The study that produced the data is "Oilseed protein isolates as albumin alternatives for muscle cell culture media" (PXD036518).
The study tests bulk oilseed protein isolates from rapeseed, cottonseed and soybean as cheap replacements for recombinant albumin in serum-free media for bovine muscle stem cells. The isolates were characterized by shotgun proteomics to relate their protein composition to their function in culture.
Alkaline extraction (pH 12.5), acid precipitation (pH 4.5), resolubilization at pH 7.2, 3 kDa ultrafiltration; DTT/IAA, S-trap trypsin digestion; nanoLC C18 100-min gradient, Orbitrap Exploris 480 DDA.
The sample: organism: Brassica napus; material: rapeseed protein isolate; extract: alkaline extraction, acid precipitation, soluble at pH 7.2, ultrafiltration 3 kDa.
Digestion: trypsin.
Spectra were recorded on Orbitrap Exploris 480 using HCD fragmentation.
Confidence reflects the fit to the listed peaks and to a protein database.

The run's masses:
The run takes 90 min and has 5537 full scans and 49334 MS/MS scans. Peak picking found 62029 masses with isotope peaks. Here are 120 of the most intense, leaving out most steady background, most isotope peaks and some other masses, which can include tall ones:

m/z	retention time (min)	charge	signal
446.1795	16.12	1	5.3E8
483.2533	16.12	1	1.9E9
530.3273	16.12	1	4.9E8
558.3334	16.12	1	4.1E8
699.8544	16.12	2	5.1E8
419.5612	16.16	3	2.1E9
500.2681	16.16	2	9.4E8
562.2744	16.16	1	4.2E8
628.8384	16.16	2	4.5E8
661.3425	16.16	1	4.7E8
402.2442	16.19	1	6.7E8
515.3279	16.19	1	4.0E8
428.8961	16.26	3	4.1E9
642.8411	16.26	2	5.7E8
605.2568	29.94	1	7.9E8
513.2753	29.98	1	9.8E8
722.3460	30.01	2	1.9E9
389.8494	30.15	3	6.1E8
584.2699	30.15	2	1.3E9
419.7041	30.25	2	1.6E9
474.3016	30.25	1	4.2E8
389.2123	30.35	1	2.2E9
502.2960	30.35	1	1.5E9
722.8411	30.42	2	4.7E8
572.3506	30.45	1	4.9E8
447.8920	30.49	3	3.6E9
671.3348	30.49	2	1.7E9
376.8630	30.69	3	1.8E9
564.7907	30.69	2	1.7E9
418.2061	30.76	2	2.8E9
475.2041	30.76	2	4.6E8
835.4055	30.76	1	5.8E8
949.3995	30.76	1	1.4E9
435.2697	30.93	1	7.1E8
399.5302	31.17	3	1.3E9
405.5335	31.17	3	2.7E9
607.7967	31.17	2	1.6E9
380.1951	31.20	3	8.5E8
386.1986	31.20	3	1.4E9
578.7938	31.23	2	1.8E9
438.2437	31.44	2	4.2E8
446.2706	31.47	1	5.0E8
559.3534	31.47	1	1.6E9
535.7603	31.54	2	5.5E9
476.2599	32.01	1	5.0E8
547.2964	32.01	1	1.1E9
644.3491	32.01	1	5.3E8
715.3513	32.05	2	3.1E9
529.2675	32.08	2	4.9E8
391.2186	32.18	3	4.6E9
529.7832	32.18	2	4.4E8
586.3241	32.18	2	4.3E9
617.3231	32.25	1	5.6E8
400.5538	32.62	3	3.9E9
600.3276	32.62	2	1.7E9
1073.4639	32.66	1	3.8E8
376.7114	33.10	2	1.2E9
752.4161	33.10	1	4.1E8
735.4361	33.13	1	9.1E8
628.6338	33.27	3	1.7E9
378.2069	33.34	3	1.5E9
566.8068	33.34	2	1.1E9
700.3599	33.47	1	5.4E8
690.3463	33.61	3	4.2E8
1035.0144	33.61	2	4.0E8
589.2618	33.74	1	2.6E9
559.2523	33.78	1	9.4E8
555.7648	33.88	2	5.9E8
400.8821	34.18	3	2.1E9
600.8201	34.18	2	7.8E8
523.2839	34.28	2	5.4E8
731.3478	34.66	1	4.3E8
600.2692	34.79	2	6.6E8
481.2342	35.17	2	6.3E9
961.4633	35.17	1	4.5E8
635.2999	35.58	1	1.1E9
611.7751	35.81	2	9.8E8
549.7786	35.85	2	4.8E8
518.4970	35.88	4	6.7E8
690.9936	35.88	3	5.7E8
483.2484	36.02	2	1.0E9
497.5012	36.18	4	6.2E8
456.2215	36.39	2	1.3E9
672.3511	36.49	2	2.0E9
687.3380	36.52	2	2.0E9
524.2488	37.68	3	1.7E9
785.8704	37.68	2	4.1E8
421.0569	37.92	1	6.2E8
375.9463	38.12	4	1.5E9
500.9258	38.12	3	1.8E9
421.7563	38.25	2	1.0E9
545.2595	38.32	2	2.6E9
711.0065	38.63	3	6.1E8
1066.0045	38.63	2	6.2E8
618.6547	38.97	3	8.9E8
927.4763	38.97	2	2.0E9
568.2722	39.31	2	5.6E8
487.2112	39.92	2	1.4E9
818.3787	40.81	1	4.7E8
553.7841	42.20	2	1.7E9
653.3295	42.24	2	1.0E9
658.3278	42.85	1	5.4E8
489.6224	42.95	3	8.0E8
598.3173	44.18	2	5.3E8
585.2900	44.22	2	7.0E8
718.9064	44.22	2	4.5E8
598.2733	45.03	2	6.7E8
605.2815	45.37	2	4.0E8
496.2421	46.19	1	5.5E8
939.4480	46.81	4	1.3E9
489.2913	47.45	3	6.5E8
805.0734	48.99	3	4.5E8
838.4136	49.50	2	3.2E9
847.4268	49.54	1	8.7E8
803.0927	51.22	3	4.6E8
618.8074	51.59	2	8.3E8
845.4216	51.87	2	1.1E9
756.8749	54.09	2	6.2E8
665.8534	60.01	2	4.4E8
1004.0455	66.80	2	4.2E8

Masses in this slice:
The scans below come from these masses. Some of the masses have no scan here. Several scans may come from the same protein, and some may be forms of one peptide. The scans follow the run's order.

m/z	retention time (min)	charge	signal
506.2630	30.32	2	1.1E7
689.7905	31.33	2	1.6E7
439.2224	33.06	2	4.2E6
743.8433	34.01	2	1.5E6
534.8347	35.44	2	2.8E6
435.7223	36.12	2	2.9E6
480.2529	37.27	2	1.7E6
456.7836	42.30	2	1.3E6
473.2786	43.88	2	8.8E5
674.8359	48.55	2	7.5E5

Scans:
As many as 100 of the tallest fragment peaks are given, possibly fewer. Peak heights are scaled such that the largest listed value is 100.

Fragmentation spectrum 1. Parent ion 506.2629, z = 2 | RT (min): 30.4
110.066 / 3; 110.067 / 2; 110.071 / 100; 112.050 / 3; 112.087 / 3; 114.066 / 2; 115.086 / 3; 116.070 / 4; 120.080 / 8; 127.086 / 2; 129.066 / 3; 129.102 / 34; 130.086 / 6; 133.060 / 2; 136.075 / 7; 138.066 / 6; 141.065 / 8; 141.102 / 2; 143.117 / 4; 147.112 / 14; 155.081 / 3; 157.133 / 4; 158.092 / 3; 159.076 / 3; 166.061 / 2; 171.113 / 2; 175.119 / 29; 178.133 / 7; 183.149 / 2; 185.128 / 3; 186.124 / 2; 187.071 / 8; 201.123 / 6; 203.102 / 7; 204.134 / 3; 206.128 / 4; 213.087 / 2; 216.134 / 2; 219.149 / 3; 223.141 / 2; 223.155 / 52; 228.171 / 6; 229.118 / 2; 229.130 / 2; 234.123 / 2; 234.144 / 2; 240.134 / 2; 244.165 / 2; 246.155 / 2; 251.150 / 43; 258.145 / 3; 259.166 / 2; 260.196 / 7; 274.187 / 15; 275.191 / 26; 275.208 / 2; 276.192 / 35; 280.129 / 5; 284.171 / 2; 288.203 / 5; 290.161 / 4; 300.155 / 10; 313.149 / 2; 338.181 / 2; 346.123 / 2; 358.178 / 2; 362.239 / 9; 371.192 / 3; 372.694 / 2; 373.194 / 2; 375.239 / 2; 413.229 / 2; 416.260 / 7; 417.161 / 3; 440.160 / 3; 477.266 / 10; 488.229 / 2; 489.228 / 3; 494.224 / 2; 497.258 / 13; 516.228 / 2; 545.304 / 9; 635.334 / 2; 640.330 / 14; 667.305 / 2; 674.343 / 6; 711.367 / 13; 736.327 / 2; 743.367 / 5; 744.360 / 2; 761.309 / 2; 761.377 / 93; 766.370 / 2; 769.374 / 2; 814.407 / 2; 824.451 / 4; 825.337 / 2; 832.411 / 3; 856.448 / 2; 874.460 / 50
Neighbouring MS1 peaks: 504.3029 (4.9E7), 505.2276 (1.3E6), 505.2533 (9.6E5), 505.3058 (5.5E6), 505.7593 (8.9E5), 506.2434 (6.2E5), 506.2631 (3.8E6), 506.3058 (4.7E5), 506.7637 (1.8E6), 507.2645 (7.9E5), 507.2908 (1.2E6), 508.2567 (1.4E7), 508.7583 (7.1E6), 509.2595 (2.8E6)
Assigned peaks: imm. H = 110.071, y7 = 761.377, a2 = 223.155, y8 = 874.460, b2 = 251.150, y1 = 175.119, precursor-H2O++ = 497.258, int(EAV) = 300.155, y5 = 545.304, y4 = 416.260, y6 = 674.343, int(LS) = 201.123, y7-H2O = 743.367, int(AV-CO) = 143.117, imm. R-NH3 = 112.087, y1-NH3 = 158.092, int(SEEA) = 417.161, int(EAVA) = 371.192, y8-H2O = 856.448, b6 = 667.305, b7 = 766.370, int(AV) = 171.113, int(SEE) = 346.123, y2 = 246.155, y2-NH3 = 229.130, b3 = 338.181
Top hit: HLSEEAVAR
Assignment confidence: very strong, 99%
Next best: none

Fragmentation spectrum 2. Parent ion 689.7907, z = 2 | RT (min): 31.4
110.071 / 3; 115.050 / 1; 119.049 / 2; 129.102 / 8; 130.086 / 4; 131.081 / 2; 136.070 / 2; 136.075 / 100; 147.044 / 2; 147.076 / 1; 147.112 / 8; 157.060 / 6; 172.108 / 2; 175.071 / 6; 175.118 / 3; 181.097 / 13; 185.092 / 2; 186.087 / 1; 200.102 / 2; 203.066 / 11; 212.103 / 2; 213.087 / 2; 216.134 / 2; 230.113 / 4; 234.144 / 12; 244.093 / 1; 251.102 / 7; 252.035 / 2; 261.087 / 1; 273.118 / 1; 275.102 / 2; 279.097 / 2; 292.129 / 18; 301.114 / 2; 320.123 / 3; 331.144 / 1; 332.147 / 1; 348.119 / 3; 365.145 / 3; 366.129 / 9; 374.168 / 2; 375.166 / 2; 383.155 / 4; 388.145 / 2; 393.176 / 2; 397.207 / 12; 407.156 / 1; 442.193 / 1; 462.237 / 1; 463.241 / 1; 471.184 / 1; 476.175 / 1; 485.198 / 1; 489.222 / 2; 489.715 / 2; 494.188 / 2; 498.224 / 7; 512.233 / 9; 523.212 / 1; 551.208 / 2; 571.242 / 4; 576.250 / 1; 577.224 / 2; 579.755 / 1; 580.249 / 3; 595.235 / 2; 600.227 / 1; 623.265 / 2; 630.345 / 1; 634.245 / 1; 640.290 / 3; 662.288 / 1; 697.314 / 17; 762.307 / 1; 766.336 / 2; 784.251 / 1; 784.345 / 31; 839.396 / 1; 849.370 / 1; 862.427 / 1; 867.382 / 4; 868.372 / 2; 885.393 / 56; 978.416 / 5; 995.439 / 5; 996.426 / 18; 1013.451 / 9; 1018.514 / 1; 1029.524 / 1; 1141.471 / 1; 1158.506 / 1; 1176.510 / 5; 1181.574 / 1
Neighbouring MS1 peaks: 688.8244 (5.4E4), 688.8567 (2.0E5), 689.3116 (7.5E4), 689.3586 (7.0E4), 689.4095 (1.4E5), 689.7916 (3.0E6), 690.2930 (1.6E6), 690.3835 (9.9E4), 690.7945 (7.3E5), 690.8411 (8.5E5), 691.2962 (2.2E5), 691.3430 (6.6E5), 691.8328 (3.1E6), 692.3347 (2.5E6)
Assigned peaks: imm. Y = 136.075, y8 = 885.393, y7 = 784.345, y9-NH3 = 996.426, int(YQ) = 292.129, y6 = 697.314, y3 = 397.207, y2 = 234.144, b2 = 203.066, y4 = 512.233, b3 = 366.129, y9 = 1013.451, y1 = 147.112, y1-H2O = 129.102, y9-H2O++ = 498.224, int(YS) = 251.102, a2 = 175.071, y10 = 1176.510, y9-H2O = 995.439, y8-H2O = 867.382, int(QT) = 230.113, y1-NH3 = 130.086, y10-NH3++ = 580.249, b3-H2O = 348.119, y5 = 640.290, b5 = 595.235, int(SGQD) = 388.145, int(QT-H2O) = 212.103, y2-H2O = 216.134, int(GQD) = 301.114, b5-H2O = 577.224, b4 = 494.188, int(DY) = 279.097, y8-NH3 = 868.372, int(QTSG) = 374.168, int(YQT) = 393.176, int(YQT-H2O) = 375.166, y5-NH3 = 623.265, y7-H2O = 766.336, b4-H2O = 476.175, y10-H2O++ = 579.755, int(DYQ) = 407.156, int(GQ) = 186.087, int(SGQ) = 273.118, y10-H2O = 1158.506, int(QD) = 244.093
Top hit: SDYQTSGQDYSK
Assignment confidence: very strong, 99%
Next best: none

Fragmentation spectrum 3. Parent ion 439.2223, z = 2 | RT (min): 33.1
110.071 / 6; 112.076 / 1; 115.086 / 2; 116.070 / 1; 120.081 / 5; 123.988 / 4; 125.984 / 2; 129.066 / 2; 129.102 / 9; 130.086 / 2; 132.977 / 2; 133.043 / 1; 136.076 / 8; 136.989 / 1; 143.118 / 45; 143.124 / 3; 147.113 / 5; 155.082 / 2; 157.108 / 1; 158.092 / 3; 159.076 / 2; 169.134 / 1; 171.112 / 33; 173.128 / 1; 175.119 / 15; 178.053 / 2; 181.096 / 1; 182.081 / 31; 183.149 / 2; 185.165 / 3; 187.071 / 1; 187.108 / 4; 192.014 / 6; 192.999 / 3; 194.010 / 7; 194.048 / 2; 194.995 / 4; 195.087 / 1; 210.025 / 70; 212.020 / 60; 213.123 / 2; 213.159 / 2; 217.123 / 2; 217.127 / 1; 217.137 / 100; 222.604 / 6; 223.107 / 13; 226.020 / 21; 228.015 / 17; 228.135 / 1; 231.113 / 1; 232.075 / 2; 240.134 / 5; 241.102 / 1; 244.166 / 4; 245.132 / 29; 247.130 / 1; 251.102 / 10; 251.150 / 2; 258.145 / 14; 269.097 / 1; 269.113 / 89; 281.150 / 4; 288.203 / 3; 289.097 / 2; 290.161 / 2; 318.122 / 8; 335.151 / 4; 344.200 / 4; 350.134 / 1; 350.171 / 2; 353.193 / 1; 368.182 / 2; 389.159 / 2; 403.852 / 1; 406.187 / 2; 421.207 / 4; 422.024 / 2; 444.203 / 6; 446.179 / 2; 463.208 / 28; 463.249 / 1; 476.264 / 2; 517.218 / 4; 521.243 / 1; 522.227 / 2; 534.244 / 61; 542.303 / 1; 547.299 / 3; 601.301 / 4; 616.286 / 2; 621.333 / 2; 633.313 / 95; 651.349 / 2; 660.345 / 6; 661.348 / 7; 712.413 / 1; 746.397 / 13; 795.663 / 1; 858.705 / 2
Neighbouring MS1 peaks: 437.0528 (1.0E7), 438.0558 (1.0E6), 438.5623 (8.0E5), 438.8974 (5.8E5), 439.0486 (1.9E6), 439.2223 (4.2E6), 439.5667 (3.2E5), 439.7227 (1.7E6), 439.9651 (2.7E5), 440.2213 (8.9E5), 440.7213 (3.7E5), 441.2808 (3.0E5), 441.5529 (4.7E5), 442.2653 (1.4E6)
Assigned peaks: a2 = 217.137, y6 = 633.313, y5 = 534.244, b2 = 245.132, y4 = 463.208, y1 = 175.119, y7 = 746.397, y2-NH3 = 318.122, y2 = 335.151, b3 = 344.200, y5-NH3 = 517.218, y1-NH3 = 158.092, y4-NH3 = 446.179, y3 = 406.187, y6-NH3 = 616.286, y3-NH3 = 389.159, int(GAC[+57.0215]) = 289.097, int(VAG) = 228.135, y1-H2O = 157.108, imm. C(cam) = 133.043
Top hit: MIVAGAC[+57.0215]R
Assignment confidence: very strong, 99%
Next best: none

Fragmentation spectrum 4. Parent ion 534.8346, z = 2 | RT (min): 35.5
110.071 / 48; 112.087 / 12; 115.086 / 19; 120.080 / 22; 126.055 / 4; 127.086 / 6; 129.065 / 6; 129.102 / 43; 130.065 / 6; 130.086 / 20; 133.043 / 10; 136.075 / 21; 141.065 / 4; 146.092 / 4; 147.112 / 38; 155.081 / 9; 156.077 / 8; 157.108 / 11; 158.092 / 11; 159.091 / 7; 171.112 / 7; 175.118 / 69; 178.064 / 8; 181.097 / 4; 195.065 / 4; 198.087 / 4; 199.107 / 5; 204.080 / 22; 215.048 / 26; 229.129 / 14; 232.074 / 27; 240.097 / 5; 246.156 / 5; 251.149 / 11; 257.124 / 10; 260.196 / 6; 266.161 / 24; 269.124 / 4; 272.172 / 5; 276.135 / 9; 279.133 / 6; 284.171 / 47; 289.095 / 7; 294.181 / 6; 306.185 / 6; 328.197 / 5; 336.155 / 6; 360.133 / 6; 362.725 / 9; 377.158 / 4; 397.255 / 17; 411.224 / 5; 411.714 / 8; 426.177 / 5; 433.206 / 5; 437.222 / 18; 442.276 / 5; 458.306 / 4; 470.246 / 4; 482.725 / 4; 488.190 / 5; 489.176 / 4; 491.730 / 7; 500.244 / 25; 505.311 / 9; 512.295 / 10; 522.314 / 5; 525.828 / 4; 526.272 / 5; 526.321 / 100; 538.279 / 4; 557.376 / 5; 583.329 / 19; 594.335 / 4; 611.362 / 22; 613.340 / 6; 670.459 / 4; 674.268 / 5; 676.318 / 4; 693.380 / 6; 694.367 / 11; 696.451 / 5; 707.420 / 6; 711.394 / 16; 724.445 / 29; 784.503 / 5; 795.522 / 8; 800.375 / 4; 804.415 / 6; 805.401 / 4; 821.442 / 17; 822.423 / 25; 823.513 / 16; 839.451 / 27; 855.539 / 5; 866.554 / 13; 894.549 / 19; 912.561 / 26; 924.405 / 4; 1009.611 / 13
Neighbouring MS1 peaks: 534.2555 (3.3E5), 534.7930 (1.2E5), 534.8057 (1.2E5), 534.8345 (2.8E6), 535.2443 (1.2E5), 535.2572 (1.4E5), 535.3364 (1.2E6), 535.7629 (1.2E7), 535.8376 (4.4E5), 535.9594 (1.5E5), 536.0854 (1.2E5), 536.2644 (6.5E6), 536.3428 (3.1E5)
Assigned peaks: precursor-NH3++ = 526.321, y1 = 175.118, b7 = 724.445, y9 = 912.561, b6 = 611.362, b9 = 894.549, b8 = 823.513, y2-NH3 = 229.129, a9 = 866.554, imm. R-NH3 = 112.087, y1-NH3 = 158.092, y1-H2O = 157.108, b5 = 512.295, b7++ = 362.725, a8 = 795.522, b6++ = 306.185, b7-NH3 = 707.420, y3-NH3 = 328.197, y8 = 855.539, y7 = 784.503, y5 = 557.376, a7 = 696.451, y2 = 246.156, y4 = 458.306, y6 = 670.459, precursor-H2O++ = 525.828, b6-NH3 = 594.335
Top hit: RGANLVLVAR
Assignment confidence: very strong, 99%
Next best: none
Another precursor seems to contribute: AC[+57.0215]QQWLHK [z=2] - y1 = 147.112, b2 = 232.074, y2 = 284.171, b3 = 360.133, y3 = 397.255, b4 = 488.190, b5 = 674.268, y5 = 711.394, y6 = 839.451

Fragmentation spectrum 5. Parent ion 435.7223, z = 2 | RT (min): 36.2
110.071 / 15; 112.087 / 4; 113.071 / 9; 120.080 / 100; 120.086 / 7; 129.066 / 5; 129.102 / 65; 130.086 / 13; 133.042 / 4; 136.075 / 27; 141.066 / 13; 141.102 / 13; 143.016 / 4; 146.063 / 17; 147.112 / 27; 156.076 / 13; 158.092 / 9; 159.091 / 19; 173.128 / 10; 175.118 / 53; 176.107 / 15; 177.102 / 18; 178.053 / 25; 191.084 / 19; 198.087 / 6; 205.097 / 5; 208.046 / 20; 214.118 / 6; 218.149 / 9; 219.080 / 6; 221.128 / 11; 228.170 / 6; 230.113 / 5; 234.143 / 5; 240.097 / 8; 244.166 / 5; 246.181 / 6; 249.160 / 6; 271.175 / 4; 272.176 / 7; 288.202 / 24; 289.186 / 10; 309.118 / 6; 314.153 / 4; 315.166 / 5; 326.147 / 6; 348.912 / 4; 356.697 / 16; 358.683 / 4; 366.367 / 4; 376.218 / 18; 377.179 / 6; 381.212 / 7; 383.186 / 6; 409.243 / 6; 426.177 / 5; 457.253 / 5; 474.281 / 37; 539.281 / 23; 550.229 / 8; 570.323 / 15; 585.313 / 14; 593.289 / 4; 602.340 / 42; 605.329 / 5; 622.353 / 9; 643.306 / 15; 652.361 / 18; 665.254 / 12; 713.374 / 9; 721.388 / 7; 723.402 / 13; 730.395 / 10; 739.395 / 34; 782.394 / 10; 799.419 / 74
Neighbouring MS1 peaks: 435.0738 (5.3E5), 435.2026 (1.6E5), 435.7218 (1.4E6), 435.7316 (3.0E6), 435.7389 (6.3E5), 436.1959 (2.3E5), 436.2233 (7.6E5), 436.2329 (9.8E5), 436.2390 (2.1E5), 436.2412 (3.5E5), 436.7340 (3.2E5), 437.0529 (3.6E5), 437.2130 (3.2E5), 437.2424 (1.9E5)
Assigned peaks: y1-H2O = 129.102, y7 = 739.395, y1 = 147.112, imm. Y = 136.075, y5 = 539.281, a2 = 191.084, y4 = 376.218, y6 = 652.361, y1-NH3 = 130.086, y3 = 289.186, y2 = 218.149, y7-H2O = 721.388, b2 = 219.080, y3-H2O = 271.175, b3-H2O = 314.153
Top hit: MSLYSAAK
Assignment confidence: very strong, 98%
Next best: none

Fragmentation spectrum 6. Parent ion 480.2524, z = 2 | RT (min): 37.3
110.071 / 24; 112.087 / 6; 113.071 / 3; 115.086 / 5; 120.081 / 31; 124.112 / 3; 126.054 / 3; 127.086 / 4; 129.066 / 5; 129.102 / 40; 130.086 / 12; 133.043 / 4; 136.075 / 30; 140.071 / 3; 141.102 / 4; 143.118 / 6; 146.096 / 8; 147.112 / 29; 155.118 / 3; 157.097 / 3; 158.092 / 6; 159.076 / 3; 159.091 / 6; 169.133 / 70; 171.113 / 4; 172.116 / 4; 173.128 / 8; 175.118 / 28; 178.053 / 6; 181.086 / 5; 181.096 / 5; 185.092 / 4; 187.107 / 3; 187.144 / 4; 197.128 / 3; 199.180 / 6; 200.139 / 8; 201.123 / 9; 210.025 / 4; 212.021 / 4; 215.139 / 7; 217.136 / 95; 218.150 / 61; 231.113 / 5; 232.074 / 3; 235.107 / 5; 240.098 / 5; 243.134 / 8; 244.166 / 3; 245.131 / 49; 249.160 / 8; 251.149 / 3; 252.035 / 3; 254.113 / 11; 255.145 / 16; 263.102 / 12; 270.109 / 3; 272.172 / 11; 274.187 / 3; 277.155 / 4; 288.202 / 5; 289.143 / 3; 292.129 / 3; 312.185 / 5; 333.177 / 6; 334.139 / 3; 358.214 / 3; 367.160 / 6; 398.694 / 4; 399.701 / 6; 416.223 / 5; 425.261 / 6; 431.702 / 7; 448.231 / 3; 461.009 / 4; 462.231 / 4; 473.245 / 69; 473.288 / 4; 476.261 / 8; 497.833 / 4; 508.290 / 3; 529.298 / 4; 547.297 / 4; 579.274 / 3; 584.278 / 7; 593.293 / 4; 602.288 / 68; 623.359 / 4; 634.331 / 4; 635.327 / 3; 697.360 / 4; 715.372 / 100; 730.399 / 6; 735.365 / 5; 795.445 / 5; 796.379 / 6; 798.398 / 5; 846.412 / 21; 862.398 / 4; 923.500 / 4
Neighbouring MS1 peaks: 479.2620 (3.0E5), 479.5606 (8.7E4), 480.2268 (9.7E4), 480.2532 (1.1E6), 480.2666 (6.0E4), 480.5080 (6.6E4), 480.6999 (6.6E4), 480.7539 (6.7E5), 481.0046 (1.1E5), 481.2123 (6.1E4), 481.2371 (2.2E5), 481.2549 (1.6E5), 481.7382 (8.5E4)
Assigned peaks: y7 = 715.372, a2 = 217.136, y5 = 473.245, y6 = 602.288, b2 = 245.131, y1 = 175.118, y8 = 846.412, y2-NH3 = 255.145, y2 = 272.172, int(LE) = 243.134, y6-H2O = 584.278, int(LE-CO) = 215.139, imm. R-NH3 = 112.087, y1-NH3 = 158.092, y4 = 416.223, int(SP) = 185.092, y7-H2O = 697.360, int(SP-CO) = 157.097, b3 = 358.214
Top hit: LMLEGGSPR
Assignment confidence: very strong, 99%
Next best: none

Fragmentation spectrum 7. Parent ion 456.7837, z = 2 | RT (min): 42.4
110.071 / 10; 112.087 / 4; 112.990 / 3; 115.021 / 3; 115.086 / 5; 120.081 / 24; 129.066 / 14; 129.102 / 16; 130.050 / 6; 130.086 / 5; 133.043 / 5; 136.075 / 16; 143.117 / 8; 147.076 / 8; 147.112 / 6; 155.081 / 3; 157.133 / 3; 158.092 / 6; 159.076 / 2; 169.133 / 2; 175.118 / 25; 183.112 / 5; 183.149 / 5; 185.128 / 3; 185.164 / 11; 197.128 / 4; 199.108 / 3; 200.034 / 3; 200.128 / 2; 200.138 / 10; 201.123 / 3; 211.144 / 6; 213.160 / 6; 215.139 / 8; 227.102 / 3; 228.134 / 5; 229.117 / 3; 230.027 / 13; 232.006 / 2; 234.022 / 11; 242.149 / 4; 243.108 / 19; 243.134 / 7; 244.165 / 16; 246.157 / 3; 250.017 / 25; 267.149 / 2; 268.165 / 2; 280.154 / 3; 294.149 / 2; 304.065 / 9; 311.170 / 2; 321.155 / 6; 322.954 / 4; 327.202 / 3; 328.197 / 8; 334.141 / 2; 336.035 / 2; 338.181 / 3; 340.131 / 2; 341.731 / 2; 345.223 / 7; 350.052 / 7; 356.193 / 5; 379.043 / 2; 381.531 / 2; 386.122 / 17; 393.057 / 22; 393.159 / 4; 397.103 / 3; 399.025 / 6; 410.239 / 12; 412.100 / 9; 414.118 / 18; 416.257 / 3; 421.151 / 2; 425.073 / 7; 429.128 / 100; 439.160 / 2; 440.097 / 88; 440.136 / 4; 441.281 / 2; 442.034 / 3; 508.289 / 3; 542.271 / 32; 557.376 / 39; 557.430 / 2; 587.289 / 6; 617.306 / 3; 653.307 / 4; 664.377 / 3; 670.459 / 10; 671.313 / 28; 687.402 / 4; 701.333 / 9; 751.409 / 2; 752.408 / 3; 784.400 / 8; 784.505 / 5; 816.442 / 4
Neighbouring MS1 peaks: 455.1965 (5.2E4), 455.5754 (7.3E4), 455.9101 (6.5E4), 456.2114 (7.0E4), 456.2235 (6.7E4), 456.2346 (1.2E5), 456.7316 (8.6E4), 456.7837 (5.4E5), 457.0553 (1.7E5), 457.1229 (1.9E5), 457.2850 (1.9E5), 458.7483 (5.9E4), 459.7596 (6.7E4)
Compared with scan 4, this peptide measures about 156.10 Da lighter. Shared peaks include that scan's y1, y2, y5, y6 and y7. Moved by the same mass: scan 4's b5 to 356.193 (b4 here).
Assigned peaks: y5 = 557.376, y1 = 175.118, b3 = 243.108, b2 = 129.066, y6 = 670.459, y3-NH3 = 328.197, y3 = 345.223, y1-NH3 = 158.092, b4 = 356.193, y7 = 784.505, imm. R-NH3 = 112.087, y2 = 246.157, b4-H2O = 338.181, y4-NH3 = 441.281
Top hit: GANLVLVAR
Assignment confidence: very strong, 99%
Next best: none

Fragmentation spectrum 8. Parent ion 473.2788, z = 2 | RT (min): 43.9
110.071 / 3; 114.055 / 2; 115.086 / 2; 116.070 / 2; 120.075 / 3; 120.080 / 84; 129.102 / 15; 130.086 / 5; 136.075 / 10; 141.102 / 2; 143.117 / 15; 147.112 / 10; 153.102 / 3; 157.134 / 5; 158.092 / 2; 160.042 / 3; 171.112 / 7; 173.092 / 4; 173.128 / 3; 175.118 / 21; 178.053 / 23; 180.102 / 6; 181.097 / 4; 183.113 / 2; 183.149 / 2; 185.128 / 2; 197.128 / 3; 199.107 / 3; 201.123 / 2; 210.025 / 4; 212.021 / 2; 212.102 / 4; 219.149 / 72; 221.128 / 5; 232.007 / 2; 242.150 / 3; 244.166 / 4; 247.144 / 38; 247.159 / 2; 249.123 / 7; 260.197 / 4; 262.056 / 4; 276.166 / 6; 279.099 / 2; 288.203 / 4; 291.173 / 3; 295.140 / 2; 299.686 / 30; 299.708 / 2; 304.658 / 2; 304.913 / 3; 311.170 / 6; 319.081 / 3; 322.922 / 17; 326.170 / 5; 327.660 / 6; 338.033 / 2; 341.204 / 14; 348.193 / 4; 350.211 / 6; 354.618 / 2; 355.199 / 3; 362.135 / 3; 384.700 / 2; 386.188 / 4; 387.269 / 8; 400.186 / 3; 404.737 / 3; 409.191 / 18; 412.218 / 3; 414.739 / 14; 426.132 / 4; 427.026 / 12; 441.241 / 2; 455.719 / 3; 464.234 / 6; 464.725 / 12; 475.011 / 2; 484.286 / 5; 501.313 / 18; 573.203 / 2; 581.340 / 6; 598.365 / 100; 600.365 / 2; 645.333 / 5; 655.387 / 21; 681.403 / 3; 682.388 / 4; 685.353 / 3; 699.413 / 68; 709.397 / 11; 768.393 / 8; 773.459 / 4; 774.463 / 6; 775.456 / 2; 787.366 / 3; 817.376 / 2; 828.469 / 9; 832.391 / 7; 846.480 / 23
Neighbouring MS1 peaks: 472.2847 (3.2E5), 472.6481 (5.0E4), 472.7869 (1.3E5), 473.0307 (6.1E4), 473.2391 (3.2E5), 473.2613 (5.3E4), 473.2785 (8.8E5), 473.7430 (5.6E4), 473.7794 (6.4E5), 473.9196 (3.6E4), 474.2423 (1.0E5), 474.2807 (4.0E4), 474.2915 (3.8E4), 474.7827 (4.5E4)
Assigned peaks: y5 = 598.365, imm. F = 120.080, a2 = 219.149, y6 = 699.413, b2 = 247.144, y5++ = 299.686, y7 = 846.480, y1 = 175.118, y4 = 501.313, y7-H2O++ = 414.739, y6-H2O++ = 341.204, y7-H2O = 828.469, y3 = 387.269, int(TP-CO) = 171.112, int(FT) = 249.123, y5-NH3 = 581.340, int(PNV) = 311.170, y6++ = 350.211, y4-NH3 = 484.286, int(FT-CO) = 221.128, b3 = 348.193, y2 = 288.203, y6-NH3 = 682.388, int(PN) = 212.102, int(TP-H2O) = 181.097, y5-NH3++ = 291.173, int(TP) = 199.107, int(TPNV) = 412.218, y6-H2O = 681.403, y1-NH3 = 158.092
Top hit: VFTPNVLR
Assignment confidence: very strong, 98%
Next best: none

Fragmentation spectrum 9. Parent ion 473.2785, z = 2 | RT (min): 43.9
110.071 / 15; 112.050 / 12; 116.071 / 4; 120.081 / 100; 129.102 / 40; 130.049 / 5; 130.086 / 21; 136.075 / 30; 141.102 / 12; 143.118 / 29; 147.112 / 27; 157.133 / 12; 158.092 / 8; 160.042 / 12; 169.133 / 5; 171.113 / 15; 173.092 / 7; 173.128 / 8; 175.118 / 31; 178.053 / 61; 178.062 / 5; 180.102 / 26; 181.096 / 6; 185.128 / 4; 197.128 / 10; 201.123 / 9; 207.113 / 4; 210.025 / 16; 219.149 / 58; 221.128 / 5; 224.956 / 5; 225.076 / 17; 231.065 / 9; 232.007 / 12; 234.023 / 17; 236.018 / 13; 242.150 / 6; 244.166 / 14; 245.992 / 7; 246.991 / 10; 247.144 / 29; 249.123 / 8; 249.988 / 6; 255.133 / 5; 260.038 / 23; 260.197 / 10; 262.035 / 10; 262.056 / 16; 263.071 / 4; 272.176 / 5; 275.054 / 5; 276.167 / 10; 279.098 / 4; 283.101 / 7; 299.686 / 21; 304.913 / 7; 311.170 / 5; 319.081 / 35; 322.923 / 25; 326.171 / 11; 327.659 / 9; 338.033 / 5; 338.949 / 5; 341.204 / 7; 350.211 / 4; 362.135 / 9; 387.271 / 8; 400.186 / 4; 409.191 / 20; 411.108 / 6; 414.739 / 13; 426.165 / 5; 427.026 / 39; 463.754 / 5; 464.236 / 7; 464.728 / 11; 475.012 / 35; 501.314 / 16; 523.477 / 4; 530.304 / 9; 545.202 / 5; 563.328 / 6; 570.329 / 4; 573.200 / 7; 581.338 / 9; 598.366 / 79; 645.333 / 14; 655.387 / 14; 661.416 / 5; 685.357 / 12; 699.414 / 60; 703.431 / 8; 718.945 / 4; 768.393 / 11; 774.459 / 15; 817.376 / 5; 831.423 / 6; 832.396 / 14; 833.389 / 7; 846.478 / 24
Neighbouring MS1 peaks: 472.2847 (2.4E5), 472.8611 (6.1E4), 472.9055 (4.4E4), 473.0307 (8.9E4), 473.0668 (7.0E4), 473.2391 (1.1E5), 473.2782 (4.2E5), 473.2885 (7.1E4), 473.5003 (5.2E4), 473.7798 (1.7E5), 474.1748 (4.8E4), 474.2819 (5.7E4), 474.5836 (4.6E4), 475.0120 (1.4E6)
The same precursor as scan 8 and at about the same time. The peaks in common include scan 8's y1, y3, y4, y5, y5++, y6, y6++ and y7.
Assigned peaks: imm. F = 120.081, y5 = 598.366, y6 = 699.414, a2 = 219.149, y1 = 175.118, b2 = 247.144, y7 = 846.478, y5++ = 299.686, y4 = 501.314, y7-H2O++ = 414.739, y5-NH3 = 581.338, y1-NH3 = 158.092, y3 = 387.271, y6-H2O++ = 341.204, int(PNV) = 311.170, y6++ = 350.211
Top hit: VFTPNVLR
Assignment confidence: very strong, 99%
Next best: none

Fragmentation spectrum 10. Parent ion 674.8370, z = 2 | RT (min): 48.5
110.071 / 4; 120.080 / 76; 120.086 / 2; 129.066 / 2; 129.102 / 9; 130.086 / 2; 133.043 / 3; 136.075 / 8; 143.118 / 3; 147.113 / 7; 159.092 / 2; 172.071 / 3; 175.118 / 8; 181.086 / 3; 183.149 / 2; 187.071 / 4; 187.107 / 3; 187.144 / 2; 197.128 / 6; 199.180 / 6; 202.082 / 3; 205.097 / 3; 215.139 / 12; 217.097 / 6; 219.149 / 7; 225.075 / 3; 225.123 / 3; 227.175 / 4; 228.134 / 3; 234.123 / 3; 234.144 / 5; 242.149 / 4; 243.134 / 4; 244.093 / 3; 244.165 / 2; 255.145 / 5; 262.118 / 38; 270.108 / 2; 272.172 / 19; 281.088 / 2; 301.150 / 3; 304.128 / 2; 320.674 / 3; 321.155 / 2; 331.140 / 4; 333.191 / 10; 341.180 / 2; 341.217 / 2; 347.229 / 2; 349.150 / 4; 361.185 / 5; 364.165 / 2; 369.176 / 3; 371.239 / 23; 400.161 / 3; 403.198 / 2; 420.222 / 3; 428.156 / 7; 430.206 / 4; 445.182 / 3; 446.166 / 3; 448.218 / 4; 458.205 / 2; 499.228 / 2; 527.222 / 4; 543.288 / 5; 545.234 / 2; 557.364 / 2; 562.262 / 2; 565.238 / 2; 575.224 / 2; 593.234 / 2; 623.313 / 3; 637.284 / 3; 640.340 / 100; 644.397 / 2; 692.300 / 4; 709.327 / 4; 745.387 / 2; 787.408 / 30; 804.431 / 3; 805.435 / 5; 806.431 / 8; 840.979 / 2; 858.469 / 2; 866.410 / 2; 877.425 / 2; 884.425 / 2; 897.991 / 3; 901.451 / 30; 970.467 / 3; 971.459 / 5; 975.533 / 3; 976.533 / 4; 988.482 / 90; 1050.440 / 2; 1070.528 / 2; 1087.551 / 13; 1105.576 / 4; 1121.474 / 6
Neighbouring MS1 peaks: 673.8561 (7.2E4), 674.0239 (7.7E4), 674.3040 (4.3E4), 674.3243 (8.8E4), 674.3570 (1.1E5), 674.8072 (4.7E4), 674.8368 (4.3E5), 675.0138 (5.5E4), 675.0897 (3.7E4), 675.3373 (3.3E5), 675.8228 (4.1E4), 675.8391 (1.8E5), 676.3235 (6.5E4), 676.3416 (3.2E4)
Assigned peaks: y6 = 640.340, y9 = 988.482, imm. F = 120.080, b3 = 262.118, y8 = 901.451, y7 = 787.408, y3 = 371.239, y2 = 272.172, y10 = 1087.551, a4 = 333.191, y1 = 175.118, int(VP) = 197.128, y9-NH3 = 971.459, y5 = 543.288, b4 = 361.185, y2-NH3 = 255.145, int(SNF-H2O) = 331.140, b5 = 448.218, b7-NH3 = 692.300, int(SNF) = 349.150, b7 = 709.327, b5-H2O = 430.206, y9-H2O = 970.467, a5 = 420.222, y6++ = 320.674, int(VS) = 187.107, int(SN) = 202.082, a3 = 234.123, int(PGDV) = 369.176, y6-NH3 = 623.313, int(VSN) = 301.150, int(GF) = 205.097, b6-NH3 = 545.234, y8-NH3 = 884.425, int(PGD) = 270.108, y10-NH3 = 1070.528, b6 = 562.262
Top hit: GGFVSNFPGDVPR
Assignment confidence: very strong, 99%
Next best: none
Another precursor seems to contribute: ELEGIC[+57.0215]SPIISK [z=2] - y1 = 147.113, y2 = 234.144, b2 = 243.134, y3 = 347.229, y5 = 557.364, y6 = 644.397, y7 = 804.431

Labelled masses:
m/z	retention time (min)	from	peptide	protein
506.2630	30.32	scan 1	HLSEEAVAR	PPM-type phosphatase domain-containing protein (A0ABQ8DFG9)
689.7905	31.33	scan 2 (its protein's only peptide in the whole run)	SDYQTSGQDYSK	Oleosin (A0A078GHK4) (rests on one peptide)
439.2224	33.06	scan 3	MIVAGAC[+57.0215]R	3-oxoacyl-[acyl-carrier-protein] reductase (A0ABQ8AD24)
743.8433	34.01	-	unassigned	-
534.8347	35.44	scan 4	RGANLVLVAR	3-oxoacyl-[acyl-carrier-protein] reductase (A0ABQ8AD24)
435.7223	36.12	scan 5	MSLYSAAK	3-oxoacyl-[acyl-carrier-protein] reductase (A0ABQ8AD24)
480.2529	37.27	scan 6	LMLEGGSPR	3-oxoacyl-[acyl-carrier-protein] reductase (A0ABQ8AD24)
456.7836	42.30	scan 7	GANLVLVAR	3-oxoacyl-[acyl-carrier-protein] reductase (A0ABQ8AD24)
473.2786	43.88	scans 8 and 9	VFTPNVLR	3-oxoacyl-[acyl-carrier-protein] reductase (A0ABQ8AD24)
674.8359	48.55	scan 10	GGFVSNFPGDVPR	PPM-type phosphatase domain-containing protein (A0ABQ8DFG9)

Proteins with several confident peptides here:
- Scans 1 and 10: 2 peptides of PPM-type phosphatase domain-containing protein (HID58_019461, A0ABQ8DFG9). These scans cover residues 582-594 and 664-672 of its 686 residues.
- Scans 3, 4, 5, 6, 7, 8 and 9: 6 peptides of 3-oxoacyl-[acyl-carrier-protein] reductase (HID58_052830, A0ABQ8AD24). These scans cover residues 72-81, 196-203, 269-276, 295-302 and 337-345 of its 463 residues.